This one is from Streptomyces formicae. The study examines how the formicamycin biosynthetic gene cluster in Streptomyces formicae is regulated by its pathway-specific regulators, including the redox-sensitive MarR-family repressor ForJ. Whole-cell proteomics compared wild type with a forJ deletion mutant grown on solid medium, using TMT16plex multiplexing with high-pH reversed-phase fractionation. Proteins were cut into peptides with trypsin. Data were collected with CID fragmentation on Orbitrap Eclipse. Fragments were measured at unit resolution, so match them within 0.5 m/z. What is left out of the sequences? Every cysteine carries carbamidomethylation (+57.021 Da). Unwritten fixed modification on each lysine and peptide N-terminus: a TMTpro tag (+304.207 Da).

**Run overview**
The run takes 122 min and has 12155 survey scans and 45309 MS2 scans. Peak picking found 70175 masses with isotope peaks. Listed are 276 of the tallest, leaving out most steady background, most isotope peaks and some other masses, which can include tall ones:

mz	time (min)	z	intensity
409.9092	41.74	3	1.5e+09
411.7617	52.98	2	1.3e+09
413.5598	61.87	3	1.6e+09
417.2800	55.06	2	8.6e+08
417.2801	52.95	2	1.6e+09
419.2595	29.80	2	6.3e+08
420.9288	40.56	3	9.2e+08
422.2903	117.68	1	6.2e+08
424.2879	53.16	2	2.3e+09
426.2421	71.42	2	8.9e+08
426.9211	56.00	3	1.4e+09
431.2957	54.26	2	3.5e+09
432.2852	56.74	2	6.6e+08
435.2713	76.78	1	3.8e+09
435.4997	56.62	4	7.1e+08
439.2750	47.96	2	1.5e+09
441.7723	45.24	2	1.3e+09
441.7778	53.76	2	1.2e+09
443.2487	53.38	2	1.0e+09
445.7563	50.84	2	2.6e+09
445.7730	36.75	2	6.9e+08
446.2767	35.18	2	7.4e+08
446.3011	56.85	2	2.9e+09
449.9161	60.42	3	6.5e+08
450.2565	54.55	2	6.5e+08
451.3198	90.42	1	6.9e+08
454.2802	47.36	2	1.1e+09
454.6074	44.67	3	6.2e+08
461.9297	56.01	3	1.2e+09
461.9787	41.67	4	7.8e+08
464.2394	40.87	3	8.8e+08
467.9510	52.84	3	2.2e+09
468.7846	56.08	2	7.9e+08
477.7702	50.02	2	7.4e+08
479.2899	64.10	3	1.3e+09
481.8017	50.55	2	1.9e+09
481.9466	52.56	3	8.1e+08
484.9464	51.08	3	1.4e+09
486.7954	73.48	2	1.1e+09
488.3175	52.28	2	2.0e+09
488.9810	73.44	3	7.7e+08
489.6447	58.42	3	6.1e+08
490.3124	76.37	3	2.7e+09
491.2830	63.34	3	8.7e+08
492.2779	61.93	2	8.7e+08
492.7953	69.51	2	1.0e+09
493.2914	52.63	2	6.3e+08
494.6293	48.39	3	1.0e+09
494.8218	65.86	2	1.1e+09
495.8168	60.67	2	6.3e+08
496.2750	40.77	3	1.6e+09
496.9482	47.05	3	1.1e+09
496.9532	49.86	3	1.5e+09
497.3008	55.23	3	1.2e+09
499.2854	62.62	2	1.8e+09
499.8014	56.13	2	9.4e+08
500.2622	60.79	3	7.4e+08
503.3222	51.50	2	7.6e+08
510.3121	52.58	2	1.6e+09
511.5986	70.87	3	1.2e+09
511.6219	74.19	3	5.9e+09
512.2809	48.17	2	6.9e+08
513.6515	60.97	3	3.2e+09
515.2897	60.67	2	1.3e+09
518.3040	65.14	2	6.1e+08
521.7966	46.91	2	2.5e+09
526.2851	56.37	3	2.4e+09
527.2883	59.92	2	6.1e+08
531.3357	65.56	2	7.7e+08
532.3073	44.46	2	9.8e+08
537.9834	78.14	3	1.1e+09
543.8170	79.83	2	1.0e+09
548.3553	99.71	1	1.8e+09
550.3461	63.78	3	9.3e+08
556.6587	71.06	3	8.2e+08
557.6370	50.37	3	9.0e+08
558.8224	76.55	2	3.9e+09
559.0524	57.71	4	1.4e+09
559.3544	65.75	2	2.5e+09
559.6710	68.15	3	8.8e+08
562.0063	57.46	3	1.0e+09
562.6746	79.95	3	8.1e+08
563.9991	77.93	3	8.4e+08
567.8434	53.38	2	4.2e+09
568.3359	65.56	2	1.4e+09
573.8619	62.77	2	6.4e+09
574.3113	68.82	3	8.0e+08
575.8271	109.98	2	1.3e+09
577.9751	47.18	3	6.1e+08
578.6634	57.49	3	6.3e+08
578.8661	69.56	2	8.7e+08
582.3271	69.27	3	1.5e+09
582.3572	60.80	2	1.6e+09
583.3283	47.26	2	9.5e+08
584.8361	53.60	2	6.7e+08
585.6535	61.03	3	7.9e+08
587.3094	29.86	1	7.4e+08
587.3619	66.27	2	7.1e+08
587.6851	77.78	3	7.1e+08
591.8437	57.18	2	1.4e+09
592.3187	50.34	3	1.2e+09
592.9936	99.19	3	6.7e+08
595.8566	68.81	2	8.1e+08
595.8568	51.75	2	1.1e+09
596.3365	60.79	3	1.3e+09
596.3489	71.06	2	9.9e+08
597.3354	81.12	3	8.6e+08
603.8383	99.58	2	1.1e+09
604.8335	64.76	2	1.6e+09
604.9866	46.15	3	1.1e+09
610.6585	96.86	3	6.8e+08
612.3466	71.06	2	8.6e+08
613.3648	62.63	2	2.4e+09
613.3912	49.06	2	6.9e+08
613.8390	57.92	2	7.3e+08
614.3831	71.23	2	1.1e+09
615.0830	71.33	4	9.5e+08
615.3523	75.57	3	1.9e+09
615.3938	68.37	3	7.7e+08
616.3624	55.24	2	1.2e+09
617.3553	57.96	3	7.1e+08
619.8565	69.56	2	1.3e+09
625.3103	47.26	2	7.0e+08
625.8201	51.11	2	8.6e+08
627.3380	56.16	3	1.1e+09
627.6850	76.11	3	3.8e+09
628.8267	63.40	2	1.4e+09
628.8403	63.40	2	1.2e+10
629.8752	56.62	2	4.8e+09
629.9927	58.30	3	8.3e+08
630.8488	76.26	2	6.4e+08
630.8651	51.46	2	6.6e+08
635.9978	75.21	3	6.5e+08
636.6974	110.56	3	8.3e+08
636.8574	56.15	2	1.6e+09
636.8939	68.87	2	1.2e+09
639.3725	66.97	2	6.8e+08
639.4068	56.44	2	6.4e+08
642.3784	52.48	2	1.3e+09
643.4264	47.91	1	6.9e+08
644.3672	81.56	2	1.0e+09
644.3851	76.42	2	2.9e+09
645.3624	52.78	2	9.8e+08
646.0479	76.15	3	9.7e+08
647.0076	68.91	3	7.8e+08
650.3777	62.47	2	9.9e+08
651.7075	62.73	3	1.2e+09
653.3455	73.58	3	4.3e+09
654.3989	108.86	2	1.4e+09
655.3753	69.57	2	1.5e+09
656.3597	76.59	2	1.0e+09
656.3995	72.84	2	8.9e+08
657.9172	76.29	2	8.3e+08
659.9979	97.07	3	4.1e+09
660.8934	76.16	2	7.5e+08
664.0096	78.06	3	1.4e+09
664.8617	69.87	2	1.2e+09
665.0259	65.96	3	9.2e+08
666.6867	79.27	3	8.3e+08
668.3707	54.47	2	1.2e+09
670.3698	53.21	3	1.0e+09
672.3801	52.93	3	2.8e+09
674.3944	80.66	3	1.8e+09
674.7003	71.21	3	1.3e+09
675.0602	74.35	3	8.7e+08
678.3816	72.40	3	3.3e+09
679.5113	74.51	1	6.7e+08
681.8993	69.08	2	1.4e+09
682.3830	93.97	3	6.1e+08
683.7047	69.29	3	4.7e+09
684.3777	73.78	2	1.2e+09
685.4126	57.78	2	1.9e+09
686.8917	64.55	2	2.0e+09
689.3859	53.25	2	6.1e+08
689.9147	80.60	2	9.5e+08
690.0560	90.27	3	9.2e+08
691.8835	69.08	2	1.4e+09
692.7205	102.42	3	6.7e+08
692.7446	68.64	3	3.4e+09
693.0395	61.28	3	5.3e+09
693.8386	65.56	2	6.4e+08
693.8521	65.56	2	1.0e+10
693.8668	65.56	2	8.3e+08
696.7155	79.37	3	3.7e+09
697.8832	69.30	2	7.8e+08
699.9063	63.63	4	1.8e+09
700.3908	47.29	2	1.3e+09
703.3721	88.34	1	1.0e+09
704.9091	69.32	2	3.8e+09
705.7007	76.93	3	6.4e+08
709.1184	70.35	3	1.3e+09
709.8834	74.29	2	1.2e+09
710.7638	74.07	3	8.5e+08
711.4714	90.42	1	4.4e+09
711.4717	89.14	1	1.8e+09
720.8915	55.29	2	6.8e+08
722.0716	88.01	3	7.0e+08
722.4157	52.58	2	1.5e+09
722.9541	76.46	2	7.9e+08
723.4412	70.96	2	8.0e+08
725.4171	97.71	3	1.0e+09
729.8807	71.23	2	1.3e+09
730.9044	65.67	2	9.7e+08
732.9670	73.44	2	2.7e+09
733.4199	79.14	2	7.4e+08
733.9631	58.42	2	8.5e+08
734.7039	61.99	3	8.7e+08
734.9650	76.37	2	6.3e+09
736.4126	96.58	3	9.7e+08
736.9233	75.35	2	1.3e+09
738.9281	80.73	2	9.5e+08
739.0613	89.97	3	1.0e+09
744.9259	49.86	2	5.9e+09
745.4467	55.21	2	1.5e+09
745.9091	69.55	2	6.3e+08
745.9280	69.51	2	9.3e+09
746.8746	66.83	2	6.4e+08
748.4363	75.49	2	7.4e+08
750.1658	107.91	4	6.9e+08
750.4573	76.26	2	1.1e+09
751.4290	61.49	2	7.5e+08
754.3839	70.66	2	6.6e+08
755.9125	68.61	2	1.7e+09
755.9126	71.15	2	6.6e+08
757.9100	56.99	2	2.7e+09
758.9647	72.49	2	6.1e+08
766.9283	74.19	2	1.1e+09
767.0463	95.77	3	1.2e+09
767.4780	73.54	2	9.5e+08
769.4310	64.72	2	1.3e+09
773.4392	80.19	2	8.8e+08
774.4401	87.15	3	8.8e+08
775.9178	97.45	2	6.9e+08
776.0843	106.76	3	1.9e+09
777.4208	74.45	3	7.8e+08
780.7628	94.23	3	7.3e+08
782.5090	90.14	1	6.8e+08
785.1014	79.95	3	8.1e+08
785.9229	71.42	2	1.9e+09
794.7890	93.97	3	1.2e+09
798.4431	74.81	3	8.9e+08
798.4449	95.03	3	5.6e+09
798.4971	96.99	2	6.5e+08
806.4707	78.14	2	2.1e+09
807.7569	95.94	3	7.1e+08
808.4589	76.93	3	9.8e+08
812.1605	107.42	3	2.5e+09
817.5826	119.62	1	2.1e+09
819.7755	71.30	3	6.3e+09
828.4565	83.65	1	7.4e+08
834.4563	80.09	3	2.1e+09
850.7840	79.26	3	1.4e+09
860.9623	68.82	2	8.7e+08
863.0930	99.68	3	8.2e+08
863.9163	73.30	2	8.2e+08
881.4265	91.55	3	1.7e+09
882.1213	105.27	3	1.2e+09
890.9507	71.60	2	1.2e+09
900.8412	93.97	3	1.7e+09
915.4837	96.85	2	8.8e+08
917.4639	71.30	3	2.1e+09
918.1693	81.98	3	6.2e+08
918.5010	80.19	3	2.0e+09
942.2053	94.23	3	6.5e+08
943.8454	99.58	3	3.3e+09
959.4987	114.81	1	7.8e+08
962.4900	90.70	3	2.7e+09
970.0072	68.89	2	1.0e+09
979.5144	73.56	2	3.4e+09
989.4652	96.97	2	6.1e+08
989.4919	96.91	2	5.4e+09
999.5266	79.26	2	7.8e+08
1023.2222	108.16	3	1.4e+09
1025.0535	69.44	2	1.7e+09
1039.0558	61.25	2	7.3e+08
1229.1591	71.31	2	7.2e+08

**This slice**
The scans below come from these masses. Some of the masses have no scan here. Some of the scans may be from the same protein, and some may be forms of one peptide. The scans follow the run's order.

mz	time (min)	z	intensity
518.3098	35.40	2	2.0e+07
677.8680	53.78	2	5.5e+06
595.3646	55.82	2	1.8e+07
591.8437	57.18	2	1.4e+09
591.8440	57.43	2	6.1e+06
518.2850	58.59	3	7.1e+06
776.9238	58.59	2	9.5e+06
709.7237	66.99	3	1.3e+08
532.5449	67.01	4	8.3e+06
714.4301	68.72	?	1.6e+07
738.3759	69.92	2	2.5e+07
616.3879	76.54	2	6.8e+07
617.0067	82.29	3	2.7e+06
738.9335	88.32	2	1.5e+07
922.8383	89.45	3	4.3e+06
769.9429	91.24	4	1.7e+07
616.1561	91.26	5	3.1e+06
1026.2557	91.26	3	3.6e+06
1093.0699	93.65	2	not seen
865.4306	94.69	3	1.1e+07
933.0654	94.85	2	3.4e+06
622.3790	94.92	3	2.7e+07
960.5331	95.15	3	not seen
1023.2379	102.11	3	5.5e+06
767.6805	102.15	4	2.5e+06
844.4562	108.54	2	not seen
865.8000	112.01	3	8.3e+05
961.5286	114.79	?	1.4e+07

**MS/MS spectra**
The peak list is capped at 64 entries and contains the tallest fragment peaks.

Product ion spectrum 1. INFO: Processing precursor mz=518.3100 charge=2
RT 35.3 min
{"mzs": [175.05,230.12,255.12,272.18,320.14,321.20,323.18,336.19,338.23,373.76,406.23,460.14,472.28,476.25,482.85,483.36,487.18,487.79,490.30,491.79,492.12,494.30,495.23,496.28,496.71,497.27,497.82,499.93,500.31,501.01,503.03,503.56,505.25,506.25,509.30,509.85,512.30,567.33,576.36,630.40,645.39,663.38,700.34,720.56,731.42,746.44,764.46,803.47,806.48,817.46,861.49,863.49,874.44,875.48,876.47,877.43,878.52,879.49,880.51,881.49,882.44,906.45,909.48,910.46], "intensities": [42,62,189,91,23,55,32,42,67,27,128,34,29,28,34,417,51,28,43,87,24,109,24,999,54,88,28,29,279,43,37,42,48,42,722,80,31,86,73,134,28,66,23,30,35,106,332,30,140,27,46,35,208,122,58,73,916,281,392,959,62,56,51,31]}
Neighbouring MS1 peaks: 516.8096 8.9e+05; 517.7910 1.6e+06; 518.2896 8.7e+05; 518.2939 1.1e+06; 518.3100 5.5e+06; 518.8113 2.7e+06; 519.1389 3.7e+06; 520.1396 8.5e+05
Putative peptide: TVASTPR
Confidence: very strong, 99%
Source protein: Single-stranded DNA-binding protein (KY5_2580, A0A291Q7S6)
Labelled peaks: 509.30 -> precursor-H2O²⁺, 764.46 -> b5, 255.12 -> y2-NH3, 630.40 -> y6, 406.23 -> b1, 746.44 -> b5-H2O, 272.18 -> y2, 576.36 -> b3, 663.38 -> b4, 505.25 -> b2, 861.49 -> b6, 175.05 -> y1, 645.39 -> b4-H2O

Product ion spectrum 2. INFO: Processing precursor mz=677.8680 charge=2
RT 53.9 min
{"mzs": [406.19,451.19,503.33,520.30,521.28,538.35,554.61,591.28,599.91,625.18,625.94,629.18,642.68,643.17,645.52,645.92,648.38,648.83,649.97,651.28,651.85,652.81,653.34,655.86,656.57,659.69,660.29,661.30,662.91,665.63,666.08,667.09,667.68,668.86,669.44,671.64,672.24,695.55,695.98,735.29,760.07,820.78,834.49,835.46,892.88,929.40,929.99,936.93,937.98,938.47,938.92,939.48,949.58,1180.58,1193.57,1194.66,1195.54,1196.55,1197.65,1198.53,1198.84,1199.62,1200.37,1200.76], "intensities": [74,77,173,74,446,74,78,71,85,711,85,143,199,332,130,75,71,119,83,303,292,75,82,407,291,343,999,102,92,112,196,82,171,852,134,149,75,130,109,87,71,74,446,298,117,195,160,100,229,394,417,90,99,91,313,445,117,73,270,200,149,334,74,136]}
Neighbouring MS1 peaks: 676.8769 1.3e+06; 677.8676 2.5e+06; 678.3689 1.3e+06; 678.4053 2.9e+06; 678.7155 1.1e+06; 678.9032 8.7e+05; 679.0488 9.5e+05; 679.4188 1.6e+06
Putative peptide: TDVSGAPTFR
Confidence: very strong, 99%
Source protein: Siderophore biosynthesis non-ribosomal peptide synthetase modules, Bacillibactin synthetase component F (KY5_0741, A0A291Q209)
Labelled peaks: 668.86 -> precursor-H2O²⁺, 834.49 -> y8, 521.28 -> b2, 503.33 -> b2-H2O or y4-NH3, 949.58 -> y9, 1180.58 -> b9, 735.29 -> y7, 520.30 -> y4, 648.38 -> y6, 591.28 -> y5

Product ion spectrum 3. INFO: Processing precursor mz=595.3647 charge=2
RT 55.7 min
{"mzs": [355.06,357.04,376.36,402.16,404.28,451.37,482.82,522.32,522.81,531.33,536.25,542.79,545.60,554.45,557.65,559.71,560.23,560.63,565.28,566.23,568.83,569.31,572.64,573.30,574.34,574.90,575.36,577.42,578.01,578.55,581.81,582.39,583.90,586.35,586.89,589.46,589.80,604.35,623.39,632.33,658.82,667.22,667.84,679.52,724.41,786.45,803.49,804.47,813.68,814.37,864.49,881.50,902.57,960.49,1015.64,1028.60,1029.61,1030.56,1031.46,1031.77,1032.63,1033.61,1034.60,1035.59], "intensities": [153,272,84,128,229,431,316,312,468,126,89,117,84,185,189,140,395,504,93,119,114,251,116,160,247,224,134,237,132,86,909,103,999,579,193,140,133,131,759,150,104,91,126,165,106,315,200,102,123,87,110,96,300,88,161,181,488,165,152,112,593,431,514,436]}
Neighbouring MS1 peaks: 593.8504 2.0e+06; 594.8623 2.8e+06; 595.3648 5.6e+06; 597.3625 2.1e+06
Putative peptide: VAEQAVLR
Confidence: strong, 90%
Source protein: Uncharacterized protein (KY5_2807, A0A291Q8L1)
Labelled peaks: 786.45 -> y7, 902.57 -> b6, 569.31 -> y5-NH3, 404.28 -> b1, 803.49 -> b5, 1015.64 -> b7, 604.35 -> b3, 804.47 -> b5 13C, 376.36 -> a1

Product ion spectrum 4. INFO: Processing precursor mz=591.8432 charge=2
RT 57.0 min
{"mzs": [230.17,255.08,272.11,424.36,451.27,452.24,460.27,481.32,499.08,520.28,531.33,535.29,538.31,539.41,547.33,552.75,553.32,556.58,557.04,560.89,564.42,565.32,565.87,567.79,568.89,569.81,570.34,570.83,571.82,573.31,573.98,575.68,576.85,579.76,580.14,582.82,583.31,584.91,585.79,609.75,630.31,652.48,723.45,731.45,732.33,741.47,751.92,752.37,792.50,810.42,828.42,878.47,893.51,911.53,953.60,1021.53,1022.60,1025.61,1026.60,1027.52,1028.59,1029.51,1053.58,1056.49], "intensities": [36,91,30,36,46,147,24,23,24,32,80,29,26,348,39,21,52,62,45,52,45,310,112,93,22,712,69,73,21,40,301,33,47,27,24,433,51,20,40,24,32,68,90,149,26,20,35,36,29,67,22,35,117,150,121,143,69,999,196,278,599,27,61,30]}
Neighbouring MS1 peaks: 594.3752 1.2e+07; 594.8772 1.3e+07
Relative to scan 1, this peptide measures about 147.07 Da heavier. Shared peaks include that scan's y2 and y6. Shifted by that mass: that scan's b1 to 553.32 (b2 here), b2 to 652.48 (b3 here), b3 to 723.45 (b4 here), b4 to 810.42 (b5 here), b5 to 911.53 (b6 here).
Putative peptide: FTVASTPR
Confidence: very strong, 99%
Source protein: Single-stranded DNA-binding protein (KY5_2580, A0A291Q7S6)
Labelled peaks: 582.82 -> precursor-H2O²⁺, 911.53 -> b6, 731.45 -> y7, 452.24 -> b1, 893.51 -> b6-H2O, 255.08 -> y2-NH3, 723.45 -> b4, 531.33 -> y5, 652.48 -> b3, 810.42 -> b5, 553.32 -> b2, 424.36 -> a1, 630.31 -> y6, 272.11 -> y2, 535.29 -> b2-H2O, 792.50 -> b5-H2O, 732.33 -> y7 13C, 460.27 -> y4

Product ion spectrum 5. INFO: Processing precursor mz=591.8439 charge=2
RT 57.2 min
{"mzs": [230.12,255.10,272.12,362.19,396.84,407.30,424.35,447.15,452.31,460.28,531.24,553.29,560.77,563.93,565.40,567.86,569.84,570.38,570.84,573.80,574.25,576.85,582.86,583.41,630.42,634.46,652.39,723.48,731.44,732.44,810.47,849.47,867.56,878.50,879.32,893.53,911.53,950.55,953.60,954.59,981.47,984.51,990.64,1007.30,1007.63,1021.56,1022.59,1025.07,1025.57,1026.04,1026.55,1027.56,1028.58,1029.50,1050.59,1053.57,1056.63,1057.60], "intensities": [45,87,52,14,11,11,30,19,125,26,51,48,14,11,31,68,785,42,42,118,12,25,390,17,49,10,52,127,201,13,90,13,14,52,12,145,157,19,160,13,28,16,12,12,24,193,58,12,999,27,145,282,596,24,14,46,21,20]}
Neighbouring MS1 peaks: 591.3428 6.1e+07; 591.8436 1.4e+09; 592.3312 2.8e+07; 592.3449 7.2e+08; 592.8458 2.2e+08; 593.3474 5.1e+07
The same precursor as scan 4 and at about the same time. The peaks in common include scan 4's b4, b5, b6, y2, y4, y5, y6 and y7.
Putative peptide: FTVASTPR
Confidence: very strong, 99%
Source protein: Single-stranded DNA-binding protein (KY5_2580, A0A291Q7S6)
Labelled peaks: 582.86 -> precursor-H2O²⁺, 731.44 -> y7, 911.53 -> b6, 893.53 -> b6-H2O, 723.48 -> b4, 452.31 -> b1, 810.47 -> b5, 255.10 -> y2-NH3, 652.39 -> b3, 272.12 -> y2, 531.24 -> y5, 630.42 -> y6, 553.29 -> b2, 424.35 -> a1, 460.28 -> y4, 732.44 -> y7 13C

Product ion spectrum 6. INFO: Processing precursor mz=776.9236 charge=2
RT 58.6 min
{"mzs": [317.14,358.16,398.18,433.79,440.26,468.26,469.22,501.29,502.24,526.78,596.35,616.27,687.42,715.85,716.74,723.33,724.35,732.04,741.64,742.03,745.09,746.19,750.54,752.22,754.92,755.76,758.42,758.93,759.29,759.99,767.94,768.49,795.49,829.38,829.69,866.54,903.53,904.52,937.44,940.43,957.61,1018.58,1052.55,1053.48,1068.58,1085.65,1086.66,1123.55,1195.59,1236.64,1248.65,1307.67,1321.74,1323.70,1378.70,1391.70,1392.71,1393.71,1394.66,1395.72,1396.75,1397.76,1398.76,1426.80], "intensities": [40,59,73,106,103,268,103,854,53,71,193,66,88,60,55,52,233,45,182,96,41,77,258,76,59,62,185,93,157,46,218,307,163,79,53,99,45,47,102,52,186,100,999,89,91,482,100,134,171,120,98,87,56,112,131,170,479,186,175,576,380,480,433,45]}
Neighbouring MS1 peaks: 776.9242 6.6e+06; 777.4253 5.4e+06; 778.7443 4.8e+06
Putative peptide: YQQAAADAIAAR
Confidence: very strong, 99%
Source protein: Uncharacterized protein (KY5_2807, A0A291Q8L1)
Labelled peaks: 1052.55 -> b7, 501.29 -> y5, 1085.65 -> y11, 468.26 -> b1, 724.35 -> b3, 767.94 -> precursor-H2O²⁺, 596.35 -> b2, 957.61 -> y10, 758.42 -> y8, 795.49 -> b4, 1123.55 -> b8, 1378.70 -> b11, 1236.64 -> b9, 469.22 -> b1 13C, 440.26 -> a1, 937.44 -> b6, 1086.66 -> y11 13C, 866.54 -> b5, 1068.58 -> y11-NH3, 1053.48 -> b7 13C, 687.42 -> y7, 1307.67 -> b10, 829.38 -> y9, 616.27 -> y6, 502.24 -> y5 13C, 940.43 -> y10-NH3, 317.14 -> y3

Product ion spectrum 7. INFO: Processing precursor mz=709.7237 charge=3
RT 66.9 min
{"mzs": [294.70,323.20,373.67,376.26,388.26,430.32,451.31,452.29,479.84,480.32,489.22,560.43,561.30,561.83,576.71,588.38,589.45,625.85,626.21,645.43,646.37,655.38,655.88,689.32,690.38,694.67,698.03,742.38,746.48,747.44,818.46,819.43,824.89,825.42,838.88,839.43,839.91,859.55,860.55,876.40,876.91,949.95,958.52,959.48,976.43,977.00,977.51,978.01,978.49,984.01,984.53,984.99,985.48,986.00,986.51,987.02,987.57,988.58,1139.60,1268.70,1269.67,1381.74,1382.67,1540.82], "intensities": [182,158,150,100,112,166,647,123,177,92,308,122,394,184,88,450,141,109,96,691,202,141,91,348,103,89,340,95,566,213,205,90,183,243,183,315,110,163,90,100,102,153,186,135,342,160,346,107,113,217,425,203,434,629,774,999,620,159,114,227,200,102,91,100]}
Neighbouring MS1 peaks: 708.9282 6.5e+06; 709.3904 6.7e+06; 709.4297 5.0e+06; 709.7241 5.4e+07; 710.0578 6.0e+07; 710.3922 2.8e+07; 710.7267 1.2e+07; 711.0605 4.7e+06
Putative peptide: ALAEEGTYELTGHK
Confidence: very strong, 99%
Source protein: Acyl-CoA dehydrogenase (KY5_6350c, A0A291QII2)
Labelled peaks: 645.43 -> y3, 451.31 -> y1, 746.48 -> y4, 588.38 -> y2, 561.30 -> b8-H2O²⁺, 689.32 -> b4, 976.43 -> b7, 489.22 -> b7²⁺ or b2, 1268.70 -> b9, 747.44 -> y4 13C, 818.46 -> b5, 646.37 -> y3 13C, 1269.67 -> b9 13C, 958.52 -> b7-H2O, 838.88 -> b13²⁺, 294.70 -> y2²⁺, 479.84 -> b7-H2O²⁺, 430.32 -> y5²⁺, 859.55 -> y5, 988.58 -> y6, 323.20 -> y3²⁺, 655.38 -> y9²⁺, 589.45 -> y2 13C, 959.48 -> b7-H2O 13C, 452.29 -> y1 13C, 560.43 -> b3, 1139.60 -> b8, 625.85 -> b9-H2O²⁺, 690.38 -> b4 13C, 876.91 -> y13²⁺, 1381.74 -> b10, 376.26 -> b1, 742.38 -> b11²⁺, 1382.67 -> b10 13C, 819.43 -> b5 13C, 860.55 -> y5 13C, 576.71 -> y7²⁺

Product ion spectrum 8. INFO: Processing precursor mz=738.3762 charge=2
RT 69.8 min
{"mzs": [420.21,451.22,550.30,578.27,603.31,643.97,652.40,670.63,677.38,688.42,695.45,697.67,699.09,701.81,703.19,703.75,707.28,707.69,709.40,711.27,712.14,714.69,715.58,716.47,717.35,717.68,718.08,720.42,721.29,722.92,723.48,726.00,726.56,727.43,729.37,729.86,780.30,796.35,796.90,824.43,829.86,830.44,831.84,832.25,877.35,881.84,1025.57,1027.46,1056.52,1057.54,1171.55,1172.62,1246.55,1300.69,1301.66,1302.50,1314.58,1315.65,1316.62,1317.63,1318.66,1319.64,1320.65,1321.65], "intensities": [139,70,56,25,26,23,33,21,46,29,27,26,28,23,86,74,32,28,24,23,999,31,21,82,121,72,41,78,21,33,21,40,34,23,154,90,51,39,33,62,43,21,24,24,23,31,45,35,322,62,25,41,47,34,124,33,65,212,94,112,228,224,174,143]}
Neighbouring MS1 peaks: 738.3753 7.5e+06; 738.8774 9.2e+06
Putative peptide: DGTVFSNFER
Confidence: very strong, 99%
Source protein: Guanyl-specific ribonuclease Sa (KY5_1244c, A0A291Q3S5)
Labelled peaks: 1056.52 -> y9, 729.37 -> precursor-H2O²⁺, 420.21 -> b1, 1301.66 -> b9, 451.22 -> y3, 1057.54 -> y9 13C, 824.43 -> b5, 550.30 -> a3, 677.38 -> b4, 1025.57 -> b7, 1172.62 -> b8, 1302.50 -> b9 13C, 652.40 -> y5, 578.27 -> b3

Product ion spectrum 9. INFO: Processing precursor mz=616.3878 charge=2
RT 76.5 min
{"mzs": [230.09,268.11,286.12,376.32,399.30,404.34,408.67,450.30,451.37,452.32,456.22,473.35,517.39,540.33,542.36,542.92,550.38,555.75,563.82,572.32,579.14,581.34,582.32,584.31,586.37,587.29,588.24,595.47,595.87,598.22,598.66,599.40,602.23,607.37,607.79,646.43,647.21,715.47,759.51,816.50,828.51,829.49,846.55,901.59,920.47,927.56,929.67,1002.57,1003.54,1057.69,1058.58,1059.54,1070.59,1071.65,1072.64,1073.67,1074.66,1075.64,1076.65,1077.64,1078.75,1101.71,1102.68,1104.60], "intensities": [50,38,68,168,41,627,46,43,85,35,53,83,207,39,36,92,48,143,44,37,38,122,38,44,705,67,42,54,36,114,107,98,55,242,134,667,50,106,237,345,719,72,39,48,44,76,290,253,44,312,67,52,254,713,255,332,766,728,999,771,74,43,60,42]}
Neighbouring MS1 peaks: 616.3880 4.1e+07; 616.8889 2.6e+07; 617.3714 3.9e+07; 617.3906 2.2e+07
Putative peptide: VLELGLQR
Confidence: very strong, 99%
Source protein: Xaa-Pro aminopeptidase (KY5_3975, A0A291QC02)
Labelled peaks: 828.51 -> y7, 586.37 -> y5, 646.43 -> b3, 404.34 -> b1, 816.50 -> b5, 1057.69 -> b7, 929.67 -> b6, 607.37 -> precursor-H2O²⁺, 759.51 -> b4, 517.39 -> b2, 376.32 -> a1, 715.47 -> y6, 473.35 -> y4, 829.49 -> y7 13C, 286.12 -> y2-NH3, 1058.58 -> b7 13C, 587.29 -> y5 13C, 456.22 -> y4-NH3, 901.59 -> a6, 399.30 -> y3-NH3

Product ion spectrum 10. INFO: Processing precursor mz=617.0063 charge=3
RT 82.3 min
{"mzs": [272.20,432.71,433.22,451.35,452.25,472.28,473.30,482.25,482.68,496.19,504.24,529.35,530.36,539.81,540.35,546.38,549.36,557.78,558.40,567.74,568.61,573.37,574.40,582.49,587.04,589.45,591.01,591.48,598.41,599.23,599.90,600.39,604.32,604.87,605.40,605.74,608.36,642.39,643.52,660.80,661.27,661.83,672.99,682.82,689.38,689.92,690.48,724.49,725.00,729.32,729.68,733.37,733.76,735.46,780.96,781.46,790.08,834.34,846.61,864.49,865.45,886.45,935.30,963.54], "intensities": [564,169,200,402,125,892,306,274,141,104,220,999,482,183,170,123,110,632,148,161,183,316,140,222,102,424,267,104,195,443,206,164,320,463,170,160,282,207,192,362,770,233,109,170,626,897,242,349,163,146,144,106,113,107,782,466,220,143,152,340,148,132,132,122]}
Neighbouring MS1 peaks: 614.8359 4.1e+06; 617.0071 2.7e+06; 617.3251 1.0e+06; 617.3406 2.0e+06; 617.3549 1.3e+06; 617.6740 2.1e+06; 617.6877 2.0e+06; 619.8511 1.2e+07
Putative peptide: M[Oxidation]LGLEVDEIGPSLR
Confidence: very strong, 99%
Source protein: Single-stranded DNA-binding protein (KY5_2580, A0A291Q7S6)
Labelled peaks: 529.35 -> y5, 472.28 -> y4, 661.27 -> b9²⁺, 557.78 -> y10²⁺, 689.38 -> b10²⁺, 781.46 -> b12²⁺, 864.49 -> b5, 604.32 -> b8²⁺, 473.30 -> y4 13C, 642.39 -> y6, 539.81 -> b7²⁺, 865.45 -> b5 13C, 886.45 -> y8, 963.54 -> b6, 735.46 -> b4

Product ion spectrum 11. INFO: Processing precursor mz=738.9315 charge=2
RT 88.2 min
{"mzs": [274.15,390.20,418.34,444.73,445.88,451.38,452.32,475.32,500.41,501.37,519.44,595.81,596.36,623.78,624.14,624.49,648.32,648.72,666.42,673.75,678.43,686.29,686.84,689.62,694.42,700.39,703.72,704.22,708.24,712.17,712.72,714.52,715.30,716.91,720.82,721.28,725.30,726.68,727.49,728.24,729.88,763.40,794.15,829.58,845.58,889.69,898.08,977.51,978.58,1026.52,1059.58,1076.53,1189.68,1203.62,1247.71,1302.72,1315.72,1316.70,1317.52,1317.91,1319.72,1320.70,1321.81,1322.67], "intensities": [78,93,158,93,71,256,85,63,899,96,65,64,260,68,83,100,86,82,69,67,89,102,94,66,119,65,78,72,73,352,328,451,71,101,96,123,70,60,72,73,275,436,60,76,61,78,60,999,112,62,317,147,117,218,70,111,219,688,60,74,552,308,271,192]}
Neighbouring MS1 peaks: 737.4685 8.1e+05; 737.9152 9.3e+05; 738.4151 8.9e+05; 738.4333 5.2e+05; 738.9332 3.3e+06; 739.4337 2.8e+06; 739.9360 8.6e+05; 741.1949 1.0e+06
Putative peptide: LTEDVDVLLR
Confidence: very strong, 99%
Source protein: histidinol-phosphate transaminase (KY5_0513, A0A291Q1B5)
Labelled peaks: 977.51 -> b6, 500.41 -> y4, 714.52 -> y6, 763.40 -> b4, 1059.58 -> y9, 729.88 -> precursor-H2O²⁺, 418.34 -> b1, 1076.53 -> b7, 1189.68 -> b8, 978.58 -> b6 13C, 1302.72 -> b9, 390.20 -> a1, 648.32 -> b3, 829.58 -> y7, 519.44 -> b2

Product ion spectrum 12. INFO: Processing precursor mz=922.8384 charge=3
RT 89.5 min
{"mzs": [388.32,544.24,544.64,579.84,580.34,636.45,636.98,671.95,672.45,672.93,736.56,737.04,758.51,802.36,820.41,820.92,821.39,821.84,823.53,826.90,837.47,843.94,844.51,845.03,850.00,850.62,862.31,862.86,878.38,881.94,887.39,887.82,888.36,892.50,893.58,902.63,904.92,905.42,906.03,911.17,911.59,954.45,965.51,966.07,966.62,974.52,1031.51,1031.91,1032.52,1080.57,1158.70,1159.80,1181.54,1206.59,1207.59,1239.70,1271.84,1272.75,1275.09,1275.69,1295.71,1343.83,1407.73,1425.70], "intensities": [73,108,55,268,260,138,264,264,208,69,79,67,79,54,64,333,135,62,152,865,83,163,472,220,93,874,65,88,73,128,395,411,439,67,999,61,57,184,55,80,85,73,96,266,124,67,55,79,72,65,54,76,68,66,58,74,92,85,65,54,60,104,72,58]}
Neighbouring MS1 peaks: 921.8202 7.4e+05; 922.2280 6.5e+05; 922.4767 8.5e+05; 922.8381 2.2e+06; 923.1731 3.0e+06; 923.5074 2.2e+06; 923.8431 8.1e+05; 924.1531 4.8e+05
Putative peptide: QILVSELALAENTNEDKAEA
Confidence: strong, 90%
Source protein: RNA polymerase-binding transcription factor CarD (KY5_3734c, A0A291QAU8)
Labelled peaks: 579.84 -> b8²⁺, 671.95 -> b10²⁺, 843.94 -> b13²⁺, 636.45 -> b9²⁺, 966.62 -> y6, 965.51 -> b15²⁺, 1271.84 -> b9, 1272.75 -> b9 13C, 837.47 -> y5, 758.51 -> b4, 736.56 -> b11²⁺, 1181.54 -> y8, 974.52 -> b6, 1080.57 -> y7, 820.41 -> y5-NH3, 1295.71 -> y9, 1158.70 -> b8

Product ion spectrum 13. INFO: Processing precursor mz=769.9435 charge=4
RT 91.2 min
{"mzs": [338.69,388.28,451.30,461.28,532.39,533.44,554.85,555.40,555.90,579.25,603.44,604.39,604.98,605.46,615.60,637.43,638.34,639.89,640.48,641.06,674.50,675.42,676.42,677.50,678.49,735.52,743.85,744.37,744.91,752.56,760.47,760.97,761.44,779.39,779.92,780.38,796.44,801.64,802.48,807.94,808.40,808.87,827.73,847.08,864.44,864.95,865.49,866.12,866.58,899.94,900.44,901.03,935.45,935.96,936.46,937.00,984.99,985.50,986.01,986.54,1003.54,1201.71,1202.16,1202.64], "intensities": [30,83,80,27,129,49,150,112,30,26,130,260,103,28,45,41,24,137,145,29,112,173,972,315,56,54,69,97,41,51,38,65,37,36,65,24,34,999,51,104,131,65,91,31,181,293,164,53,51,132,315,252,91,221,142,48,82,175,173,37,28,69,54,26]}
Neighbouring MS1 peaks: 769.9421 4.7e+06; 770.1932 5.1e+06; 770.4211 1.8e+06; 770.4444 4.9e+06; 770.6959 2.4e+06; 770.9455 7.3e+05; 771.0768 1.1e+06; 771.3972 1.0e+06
Putative peptide: IYDAVYEAQEAGIAAVKPGAK
Confidence: very strong, 99%
Source protein: Xaa-Pro aminopeptidase (KY5_3975, A0A291QC02)
Labelled peaks: 676.42 -> y4, 900.44 -> b14²⁺, 677.50 -> y4 13C, 604.39 -> y6²⁺, 935.96 -> b15²⁺, 864.44 -> b13²⁺, 985.50 -> b16²⁺, 675.42 -> y8²⁺, 554.85 -> y5²⁺, 639.89 -> y7²⁺, 808.40 -> b12²⁺, 744.37 -> b10²⁺, 451.30 -> y1, 760.47 -> y10²⁺, 779.39 -> b11²⁺, 338.69 -> y4²⁺, 579.25 -> y3

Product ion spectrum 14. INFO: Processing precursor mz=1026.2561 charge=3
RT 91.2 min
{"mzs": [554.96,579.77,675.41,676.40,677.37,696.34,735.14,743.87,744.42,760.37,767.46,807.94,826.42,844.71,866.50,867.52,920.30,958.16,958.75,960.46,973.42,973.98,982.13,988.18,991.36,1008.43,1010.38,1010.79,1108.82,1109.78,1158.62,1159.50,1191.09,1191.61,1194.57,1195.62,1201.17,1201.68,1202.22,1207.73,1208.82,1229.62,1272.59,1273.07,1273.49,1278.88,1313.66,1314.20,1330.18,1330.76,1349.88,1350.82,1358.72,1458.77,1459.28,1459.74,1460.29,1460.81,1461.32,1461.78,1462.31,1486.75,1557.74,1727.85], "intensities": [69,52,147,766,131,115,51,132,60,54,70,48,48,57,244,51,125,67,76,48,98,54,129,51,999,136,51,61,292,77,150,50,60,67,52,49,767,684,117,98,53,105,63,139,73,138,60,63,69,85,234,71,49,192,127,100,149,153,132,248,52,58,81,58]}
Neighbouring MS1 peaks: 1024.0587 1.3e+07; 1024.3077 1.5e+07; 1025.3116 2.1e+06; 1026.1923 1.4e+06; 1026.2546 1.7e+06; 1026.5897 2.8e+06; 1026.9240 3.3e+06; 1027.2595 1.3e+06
The same neutral mass as scan 13, at another charge and at about the same time. Recurring here: that scan's b12²⁺, y4, y5²⁺ and y8²⁺.
Putative peptide: IYDAVYEAQEAGIAAVKPGAK
Confidence: very strong, 99%
Source protein: Xaa-Pro aminopeptidase (KY5_3975, A0A291QC02)
Labelled peaks: 1201.17 -> b17²⁺, 676.40 -> y4, 1108.82 -> y5, 866.50 -> b5, 1349.88 -> y8, 1458.77 -> a10, 1158.62 -> b7, 675.41 -> y8²⁺, 1278.88 -> y7, 743.87 -> b10²⁺, 677.37 -> y4 13C, 696.34 -> b3, 1229.62 -> b8, 1207.73 -> y6, 1557.74 -> b11, 1109.78 -> y5 13C, 1350.82 -> y8 13C, 767.46 -> b4, 1330.18 -> y20²⁺, 554.96 -> y5²⁺, 1314.20 -> b20²⁺, 1486.75 -> b10, 1727.85 -> b13, 1208.82 -> y6 13C, 867.52 -> b5 13C, 1159.50 -> b7 13C, 807.94 -> b12²⁺

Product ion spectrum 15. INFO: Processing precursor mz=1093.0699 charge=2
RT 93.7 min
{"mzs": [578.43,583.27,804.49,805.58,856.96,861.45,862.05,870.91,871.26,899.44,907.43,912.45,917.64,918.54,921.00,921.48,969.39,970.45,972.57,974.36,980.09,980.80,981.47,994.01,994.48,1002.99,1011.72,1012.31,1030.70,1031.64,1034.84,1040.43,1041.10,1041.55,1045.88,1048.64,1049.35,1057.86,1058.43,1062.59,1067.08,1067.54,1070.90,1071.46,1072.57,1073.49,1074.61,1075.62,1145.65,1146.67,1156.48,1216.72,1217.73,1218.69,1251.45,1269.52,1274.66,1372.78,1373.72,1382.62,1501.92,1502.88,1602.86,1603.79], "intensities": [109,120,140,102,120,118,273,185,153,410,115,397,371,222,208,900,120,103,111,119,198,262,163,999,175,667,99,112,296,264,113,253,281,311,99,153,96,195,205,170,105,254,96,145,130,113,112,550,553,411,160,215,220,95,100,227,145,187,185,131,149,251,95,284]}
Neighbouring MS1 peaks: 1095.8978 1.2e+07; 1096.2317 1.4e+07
Putative peptide: SGELLLLDAGVETHTYY
Confidence: very strong, 99%
Source protein: Xaa-Pro aminopeptidase (KY5_3975, A0A291QC02)
Labelled peaks: 921.48 -> b15²⁺, 1145.65 -> b8, 1146.67 -> b8 13C, 912.45 -> y7, 917.64 -> b6, 1030.70 -> b7, 1040.43 -> y9, 918.54 -> b6 13C, 1216.72 -> b9, 1372.78 -> b11, 1373.72 -> b11 13C, 1501.92 -> b12, 804.49 -> b5, 583.27 -> y4, 969.39 -> y8, 578.43 -> b3 or y10²⁺, 1602.86 -> b13

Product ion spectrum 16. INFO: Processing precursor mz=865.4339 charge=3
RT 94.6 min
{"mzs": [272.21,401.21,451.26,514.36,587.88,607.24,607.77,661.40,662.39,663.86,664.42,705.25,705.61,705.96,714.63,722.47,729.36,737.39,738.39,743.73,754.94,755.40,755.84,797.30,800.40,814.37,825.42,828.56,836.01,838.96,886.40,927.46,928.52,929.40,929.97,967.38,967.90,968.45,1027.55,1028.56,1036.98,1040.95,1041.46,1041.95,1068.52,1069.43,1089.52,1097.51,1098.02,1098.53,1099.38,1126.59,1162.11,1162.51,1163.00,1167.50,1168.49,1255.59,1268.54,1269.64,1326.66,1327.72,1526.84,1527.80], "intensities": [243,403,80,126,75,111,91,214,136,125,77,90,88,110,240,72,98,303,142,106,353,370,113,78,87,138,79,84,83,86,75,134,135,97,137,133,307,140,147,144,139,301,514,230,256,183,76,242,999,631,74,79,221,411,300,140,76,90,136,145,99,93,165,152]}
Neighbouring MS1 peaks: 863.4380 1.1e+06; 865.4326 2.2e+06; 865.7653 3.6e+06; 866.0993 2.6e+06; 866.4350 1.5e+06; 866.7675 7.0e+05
Putative peptide: AM[Oxidation]AGYLGDGGLTVEDYFLEPR
Confidence: very strong, 99%
Source protein: Uncharacterized protein (KY5_4965, A0A291QEV2)
Labelled peaks: 1098.02 -> b18²⁺, 1041.46 -> b17²⁺, 1162.51 -> b19²⁺, 401.21 -> y3, 754.94 -> b13-H2O²⁺, 967.90 -> b16²⁺, 1068.52 -> y8, 272.21 -> y2, 714.63 -> b12²⁺, 661.40 -> y5, 1069.43 -> y8 13C, 1526.84 -> b13, 1527.80 -> b13 13C, 1027.55 -> y19-H2O²⁺, 1167.50 -> y9, 1036.98 -> y19²⁺, 814.37 -> b5, 1268.54 -> y10, 927.46 -> b6, 514.36 -> y4, 663.86 -> b11²⁺, 607.24 -> b10²⁺, 1326.66 -> b11, 1327.72 -> b11 13C, 705.61 -> b12-H2O²⁺, 828.56 -> b14²⁺, 825.42 -> y15-H2O²⁺, 1168.49 -> y9 13C, 886.40 -> b15²⁺

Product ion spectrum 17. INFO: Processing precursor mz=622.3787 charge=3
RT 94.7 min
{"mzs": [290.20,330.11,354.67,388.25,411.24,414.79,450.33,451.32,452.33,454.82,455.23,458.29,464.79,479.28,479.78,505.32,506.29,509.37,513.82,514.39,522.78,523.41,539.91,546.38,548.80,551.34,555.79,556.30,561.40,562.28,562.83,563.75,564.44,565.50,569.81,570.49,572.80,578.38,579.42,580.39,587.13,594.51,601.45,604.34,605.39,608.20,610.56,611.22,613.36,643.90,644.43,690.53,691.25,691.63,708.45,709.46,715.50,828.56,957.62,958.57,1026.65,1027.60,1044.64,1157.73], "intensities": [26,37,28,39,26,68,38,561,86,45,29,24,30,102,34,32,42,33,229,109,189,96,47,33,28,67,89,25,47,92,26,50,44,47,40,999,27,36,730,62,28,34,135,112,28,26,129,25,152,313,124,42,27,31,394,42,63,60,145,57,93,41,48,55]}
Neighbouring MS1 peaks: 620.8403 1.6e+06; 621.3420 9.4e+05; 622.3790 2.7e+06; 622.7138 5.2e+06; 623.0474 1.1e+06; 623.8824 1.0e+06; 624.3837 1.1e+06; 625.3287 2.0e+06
Putative peptide: LSPLLESLEQK
Confidence: very strong, 99%
Source protein: Uncharacterized protein (KY5_2807, A0A291Q8L1)
Labelled peaks: 570.49 -> b8-H2O²⁺, 579.42 -> y2, 451.32 -> y1, 708.45 -> y3, 643.90 -> b9²⁺, 513.82 -> b7-H2O²⁺, 522.78 -> b7²⁺, 957.62 -> b6, 479.28 -> b6²⁺, 1026.65 -> b7-H2O, 562.28 -> y2-NH3, 452.33 -> y1 13C, 414.79 -> b5²⁺, 715.50 -> b4, 580.39 -> y2 13C, 828.56 -> b5, 958.57 -> b6 13C, 1157.73 -> b8, 1044.64 -> b7, 561.40 -> y2-H2O, 454.82 -> y5²⁺, 690.53 -> y3-H2O, 709.46 -> y3 13C, 1027.60 -> b7-H2O 13C, 505.32 -> b2, 411.24 -> y4²⁺, 290.20 -> y2²⁺

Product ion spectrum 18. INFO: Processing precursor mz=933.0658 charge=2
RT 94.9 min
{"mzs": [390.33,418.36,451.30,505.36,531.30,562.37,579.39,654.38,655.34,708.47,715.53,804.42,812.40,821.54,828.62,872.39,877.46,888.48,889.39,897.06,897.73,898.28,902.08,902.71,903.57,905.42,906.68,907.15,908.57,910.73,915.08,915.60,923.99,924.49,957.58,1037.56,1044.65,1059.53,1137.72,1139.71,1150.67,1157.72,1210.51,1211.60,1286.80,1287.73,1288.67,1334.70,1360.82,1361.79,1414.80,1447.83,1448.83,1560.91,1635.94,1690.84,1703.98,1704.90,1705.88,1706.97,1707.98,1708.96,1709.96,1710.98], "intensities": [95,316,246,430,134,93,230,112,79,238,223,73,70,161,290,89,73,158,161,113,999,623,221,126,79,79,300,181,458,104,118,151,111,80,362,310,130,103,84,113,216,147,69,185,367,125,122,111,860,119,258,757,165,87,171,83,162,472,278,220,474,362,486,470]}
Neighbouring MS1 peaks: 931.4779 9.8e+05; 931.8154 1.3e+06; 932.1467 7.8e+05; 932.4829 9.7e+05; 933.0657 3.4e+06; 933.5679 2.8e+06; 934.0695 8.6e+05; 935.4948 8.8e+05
Same neutral mass as scan 17, at another charge and at about the same time. Recurring here: that scan's b4, b5, b6, b7, b8, y1, y2 and y3.
Putative peptide: LSPLLESLEQK
Confidence: very strong, 99%
Source protein: Uncharacterized protein (KY5_2807, A0A291Q8L1)
Labelled peaks: 1360.82 -> y9, 1447.83 -> y10, 908.57 -> y5, 505.36 -> b2, 1286.80 -> b9, 957.58 -> b6, 418.36 -> b1, 1037.56 -> y6, 828.62 -> b5, 1414.80 -> b10, 451.30 -> y1, 708.47 -> y3, 579.39 -> y2, 715.53 -> b4, 1150.67 -> y7, 1448.83 -> y10 13C, 821.54 -> y4, 1157.72 -> b8, 1044.65 -> b7, 1287.73 -> b9 13C, 1361.79 -> y9 13C, 1139.71 -> b8-H2O, 923.99 -> precursor-H2O²⁺, 390.33 -> a1, 562.37 -> y2-NH3, 804.42 -> y4-NH3

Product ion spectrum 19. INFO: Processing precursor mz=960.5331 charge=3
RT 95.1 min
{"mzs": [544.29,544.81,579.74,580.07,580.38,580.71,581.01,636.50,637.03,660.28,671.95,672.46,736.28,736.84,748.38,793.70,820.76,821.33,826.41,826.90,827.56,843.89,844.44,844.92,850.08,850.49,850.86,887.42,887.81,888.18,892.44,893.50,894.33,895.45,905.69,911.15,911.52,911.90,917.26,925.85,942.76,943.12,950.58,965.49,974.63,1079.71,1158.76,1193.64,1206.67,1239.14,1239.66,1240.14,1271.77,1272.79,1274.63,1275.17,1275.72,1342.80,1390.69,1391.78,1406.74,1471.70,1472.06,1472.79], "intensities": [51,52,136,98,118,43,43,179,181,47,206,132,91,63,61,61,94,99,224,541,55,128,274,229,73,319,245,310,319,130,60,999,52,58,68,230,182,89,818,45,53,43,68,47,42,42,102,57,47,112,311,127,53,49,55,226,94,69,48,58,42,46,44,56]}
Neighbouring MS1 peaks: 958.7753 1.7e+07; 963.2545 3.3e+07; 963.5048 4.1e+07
Compared with scan 12, this peptide measures about 113.08 Da heavier. The peaks in common include that scan's b6, b8, b8²⁺, b9, b9²⁺, b10²⁺, b11²⁺ and b15²⁺. Shifted by that mass: scan 12's y5 to 950.58 (y6 here), y6 to 1079.71 (y7 here), y7 to 1193.64 (y8 here).
Putative peptide: QILVSELALAENTNEDKAEAL
Confidence: strong, 90%
Source protein: RNA polymerase-binding transcription factor CarD (KY5_3734c, A0A291QAU8)
Labelled peaks: 1239.66 -> b17²⁺, 844.44 -> b13²⁺, 1275.17 -> b18²⁺, 671.95 -> b10²⁺, 636.50 -> b9²⁺, 1158.76 -> b8, 580.07 -> b8²⁺, 736.28 -> b11²⁺, 1342.80 -> b10, 950.58 -> y6, 793.70 -> b12²⁺, 1193.64 -> y8, 1271.77 -> b9, 1272.79 -> b9 13C, 1390.69 -> y10-H2O, 965.49 -> b15²⁺, 1471.70 -> b11, 1079.71 -> y7, 974.63 -> b6

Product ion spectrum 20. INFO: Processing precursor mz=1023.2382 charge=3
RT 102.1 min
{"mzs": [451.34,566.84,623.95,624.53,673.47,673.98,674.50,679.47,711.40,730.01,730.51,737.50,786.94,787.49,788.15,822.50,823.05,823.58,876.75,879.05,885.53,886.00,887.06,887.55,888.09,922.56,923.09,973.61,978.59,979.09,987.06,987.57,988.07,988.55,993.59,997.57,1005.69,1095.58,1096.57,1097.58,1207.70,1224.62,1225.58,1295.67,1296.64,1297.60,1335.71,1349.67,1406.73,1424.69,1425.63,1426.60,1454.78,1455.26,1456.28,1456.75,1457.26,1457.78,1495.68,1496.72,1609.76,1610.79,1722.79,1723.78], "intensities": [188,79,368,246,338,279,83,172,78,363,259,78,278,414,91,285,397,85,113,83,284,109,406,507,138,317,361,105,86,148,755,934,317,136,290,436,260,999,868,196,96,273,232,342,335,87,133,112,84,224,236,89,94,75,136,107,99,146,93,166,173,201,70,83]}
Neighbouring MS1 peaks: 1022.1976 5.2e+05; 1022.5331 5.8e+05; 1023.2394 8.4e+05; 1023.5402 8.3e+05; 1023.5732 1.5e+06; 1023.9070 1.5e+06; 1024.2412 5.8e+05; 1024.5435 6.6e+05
Putative peptide: KAPLLDVLNAEAEPSAEELFFR
Confidence: very strong, 99%
Source protein: Uncharacterized protein (KY5_4965, A0A291QEV2)
Labelled peaks: 1095.58 -> y9, 987.57 -> b13²⁺, 1096.57 -> y9 13C, 787.49 -> b9²⁺, 887.06 -> b11²⁺, 623.95 -> b6²⁺, 730.01 -> b8²⁺, 1295.67 -> y11, 673.47 -> b7²⁺, 1296.64 -> y11 13C, 922.56 -> b12²⁺, 822.50 -> b10²⁺ or y6-H2O, 1224.62 -> y10, 1425.63 -> y12 13C, 1225.58 -> y10 13C, 1424.69 -> y12, 1610.79 -> y14 13C, 451.34 -> y3-H2O, 1609.76 -> y14, 1495.68 -> y13, 1406.73 -> y12-H2O, 1723.78 -> y15 13C, 566.84 -> b5²⁺, 711.40 -> y5, 737.50 -> b1, 1722.79 -> y15

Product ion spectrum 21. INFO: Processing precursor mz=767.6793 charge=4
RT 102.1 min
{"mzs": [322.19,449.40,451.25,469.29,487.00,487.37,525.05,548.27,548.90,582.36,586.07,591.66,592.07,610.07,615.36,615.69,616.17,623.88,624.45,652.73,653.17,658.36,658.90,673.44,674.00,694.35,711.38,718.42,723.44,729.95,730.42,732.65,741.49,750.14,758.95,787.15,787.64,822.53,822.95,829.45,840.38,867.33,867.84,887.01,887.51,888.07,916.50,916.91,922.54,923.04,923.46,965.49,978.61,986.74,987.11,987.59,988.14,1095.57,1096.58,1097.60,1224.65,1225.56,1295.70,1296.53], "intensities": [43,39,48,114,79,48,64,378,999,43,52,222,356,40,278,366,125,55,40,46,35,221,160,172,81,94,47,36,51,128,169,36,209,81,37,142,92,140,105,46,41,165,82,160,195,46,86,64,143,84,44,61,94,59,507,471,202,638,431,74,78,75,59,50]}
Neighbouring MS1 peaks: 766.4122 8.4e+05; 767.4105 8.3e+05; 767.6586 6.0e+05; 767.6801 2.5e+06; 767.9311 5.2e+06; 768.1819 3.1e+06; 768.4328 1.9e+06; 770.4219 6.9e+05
Same neutral mass as scan 20, in a different charge state and at about the same time. Recurring here: that scan's b9²⁺, b11²⁺, b12²⁺, b13²⁺, y5, y9, y10 and y11.
Putative peptide: KAPLLDVLNAEAEPSAEELFFR
Confidence: very strong, 99%
Source protein: Uncharacterized protein (KY5_4965, A0A291QEV2)
Labelled peaks: 1095.57 -> y9, 987.11 -> b13²⁺, 1096.58 -> y9 13C, 548.27 -> y9²⁺, 673.44 -> b7²⁺, 730.42 -> b8²⁺, 887.01 -> b11²⁺, 922.54 -> b12²⁺, 787.15 -> b9²⁺, 469.29 -> y3, 822.95 -> b10²⁺, 694.35 -> y5-NH3, 1224.65 -> y10, 1225.56 -> y10 13C, 1295.70 -> y11, 623.88 -> b6²⁺, 1296.53 -> y11 13C, 451.25 -> y3-H2O, 711.38 -> y5, 582.36 -> y4, 322.19 -> y2, 840.38 -> y6

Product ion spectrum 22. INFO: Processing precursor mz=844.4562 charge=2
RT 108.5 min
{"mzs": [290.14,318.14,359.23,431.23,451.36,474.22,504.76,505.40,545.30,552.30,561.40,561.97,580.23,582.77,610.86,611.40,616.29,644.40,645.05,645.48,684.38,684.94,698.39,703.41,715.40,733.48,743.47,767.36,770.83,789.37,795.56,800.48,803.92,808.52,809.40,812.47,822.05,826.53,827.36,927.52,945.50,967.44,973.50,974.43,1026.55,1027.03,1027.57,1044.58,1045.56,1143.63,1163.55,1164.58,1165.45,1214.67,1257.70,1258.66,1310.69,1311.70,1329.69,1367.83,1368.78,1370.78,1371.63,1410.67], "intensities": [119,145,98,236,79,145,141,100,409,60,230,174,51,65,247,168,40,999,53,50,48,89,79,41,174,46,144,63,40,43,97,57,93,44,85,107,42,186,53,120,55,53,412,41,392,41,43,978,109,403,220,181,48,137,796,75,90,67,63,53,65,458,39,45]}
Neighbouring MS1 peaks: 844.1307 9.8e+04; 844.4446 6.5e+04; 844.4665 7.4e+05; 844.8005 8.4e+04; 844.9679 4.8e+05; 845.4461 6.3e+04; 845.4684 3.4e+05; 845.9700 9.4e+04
Putative peptide: unassigned

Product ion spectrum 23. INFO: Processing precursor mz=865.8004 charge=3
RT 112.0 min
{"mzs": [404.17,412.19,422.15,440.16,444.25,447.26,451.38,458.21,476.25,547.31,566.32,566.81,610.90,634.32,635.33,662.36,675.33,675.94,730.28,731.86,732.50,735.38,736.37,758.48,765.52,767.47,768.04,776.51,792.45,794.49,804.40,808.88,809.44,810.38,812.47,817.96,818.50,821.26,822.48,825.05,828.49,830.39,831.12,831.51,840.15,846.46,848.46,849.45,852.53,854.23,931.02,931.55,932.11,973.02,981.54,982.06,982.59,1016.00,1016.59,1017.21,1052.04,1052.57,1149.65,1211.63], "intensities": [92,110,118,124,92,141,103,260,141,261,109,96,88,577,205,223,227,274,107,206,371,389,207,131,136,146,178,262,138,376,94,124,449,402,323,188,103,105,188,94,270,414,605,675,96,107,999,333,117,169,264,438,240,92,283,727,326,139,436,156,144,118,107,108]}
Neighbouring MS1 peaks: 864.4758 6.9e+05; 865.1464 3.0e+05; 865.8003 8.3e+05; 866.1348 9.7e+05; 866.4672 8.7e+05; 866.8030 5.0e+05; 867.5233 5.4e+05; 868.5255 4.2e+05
Putative peptide: ALFESPTVAELATLLTSADDAR
Confidence: strong, 90%
Source protein: a variant or close relative of Siderophore biosynthesis non-ribosomal peptide synthetase modules, Bacillibactin synthetase component F (KY5_0741, A0A291Q209)
Labelled peaks: 848.46 -> y8, 634.32 -> y6, 735.38 -> y7, 849.45 -> y8 13C, 981.54 -> b16²⁺, 931.02 -> b15²⁺, 547.31 -> y5, 458.21 -> y4-H2O, 736.37 -> y7 13C, 731.86 -> b11²⁺, 635.33 -> y6 13C, 817.96 -> b13²⁺, 767.47 -> b12²⁺, 476.25 -> y4, 765.52 -> b4, 852.53 -> b5, 1149.65 -> b8

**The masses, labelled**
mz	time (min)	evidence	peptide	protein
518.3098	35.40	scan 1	TVASTPR	Single-stranded DNA-binding protein (A0A291Q7S6)
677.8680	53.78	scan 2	TDVSGAPTFR	Siderophore biosynthesis non-ribosomal peptide synthetase modules, Bacillibactin synthetase component F (A0A291Q209)
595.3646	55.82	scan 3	VAEQAVLR	Uncharacterized protein (A0A291Q8L1)
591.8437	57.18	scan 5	FTVASTPR	Single-stranded DNA-binding protein (A0A291Q7S6)
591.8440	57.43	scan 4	FTVASTPR	Single-stranded DNA-binding protein (A0A291Q7S6)
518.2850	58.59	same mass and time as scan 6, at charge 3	YQQAAADAIAAR	Uncharacterized protein (A0A291Q8L1)
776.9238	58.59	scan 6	YQQAAADAIAAR	Uncharacterized protein (A0A291Q8L1)
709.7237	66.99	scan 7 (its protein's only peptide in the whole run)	ALAEEGTYELTGHK	Acyl-CoA dehydrogenase (A0A291QII2) (rests on one peptide)
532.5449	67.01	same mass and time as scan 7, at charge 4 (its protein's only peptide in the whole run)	ALAEEGTYELTGHK	Acyl-CoA dehydrogenase (A0A291QII2) (rests on one peptide)
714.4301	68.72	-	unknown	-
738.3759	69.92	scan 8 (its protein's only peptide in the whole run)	DGTVFSNFER	Guanyl-specific ribonuclease Sa (A0A291Q3S5) (rests on one peptide)
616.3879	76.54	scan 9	VLELGLQR	Xaa-Pro aminopeptidase (A0A291QC02)
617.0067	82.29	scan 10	M[Oxidation]LGLEVDEIGPSLR	Single-stranded DNA-binding protein (A0A291Q7S6)
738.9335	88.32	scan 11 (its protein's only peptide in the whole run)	LTEDVDVLLR	histidinol-phosphate transaminase (A0A291Q1B5) (rests on one peptide)
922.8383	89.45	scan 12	QILVSELALAENTNEDKAEA	RNA polymerase-binding transcription factor CarD (A0A291QAU8)
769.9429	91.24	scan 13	IYDAVYEAQEAGIAAVKPGAK	Xaa-Pro aminopeptidase (A0A291QC02)
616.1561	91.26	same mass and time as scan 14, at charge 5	IYDAVYEAQEAGIAAVKPGAK	Xaa-Pro aminopeptidase (A0A291QC02)
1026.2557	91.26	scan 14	IYDAVYEAQEAGIAAVKPGAK	Xaa-Pro aminopeptidase (A0A291QC02)
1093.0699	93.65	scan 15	SGELLLLDAGVETHTYY	Xaa-Pro aminopeptidase (A0A291QC02)
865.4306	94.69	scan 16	AM[Oxidation]AGYLGDGGLTVEDYFLEPR	Uncharacterized protein (A0A291QEV2)
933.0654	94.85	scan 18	LSPLLESLEQK	Uncharacterized protein (A0A291Q8L1)
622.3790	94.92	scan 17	LSPLLESLEQK	Uncharacterized protein (A0A291Q8L1)
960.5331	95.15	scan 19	QILVSELALAENTNEDKAEAL	RNA polymerase-binding transcription factor CarD (A0A291QAU8)
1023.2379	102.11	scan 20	KAPLLDVLNAEAEPSAEELFFR	Uncharacterized protein (A0A291QEV2)
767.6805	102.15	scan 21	KAPLLDVLNAEAEPSAEELFFR	Uncharacterized protein (A0A291QEV2)
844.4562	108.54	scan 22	unknown	-
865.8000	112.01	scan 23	ALFESPTVAELATLLTSADDAR	a variant or close relative of Siderophore biosynthesis non-ribosomal peptide synthetase modules, Bacillibactin synthetase component F (A0A291Q209)
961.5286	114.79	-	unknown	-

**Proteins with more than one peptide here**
- Scans 1, 4, 5 and 10: 3 peptides of Single-stranded DNA-binding protein (KY5_2580, A0A291Q7S6). These scans cover residues 32-39 and 99-112 of its 168 residues.
- Scans 2 and 23: 2 peptides of Siderophore biosynthesis non-ribosomal peptide synthetase modules, Bacillibactin synthetase component F (KY5_0741, A0A291Q209) or of its close relatives.
- Scans 3, 6, 17 and 18: 3 peptides of Uncharacterized protein (KY5_2807, A0A291Q8L1). These scans cover residues 329-339 and 406-425 of its 439 residues.
- Scans 9, 13, 14 and 15: 3 peptides of Xaa-Pro aminopeptidase (KY5_3975, A0A291QC02). These scans cover residues 297-313, 334-354 and 383-390 of its 487 residues.
- Scans 12 and 19: 2 peptides of RNA polymerase-binding transcription factor CarD (KY5_3734c, A0A291QAU8). These scans cover residues 133-153 of its 160 residues.
- Scans 16, 20 and 21: 2 peptides of Uncharacterized protein (KY5_4965, A0A291QEV2). These scans cover residues 98-118 and 137-158 of its 168 residues.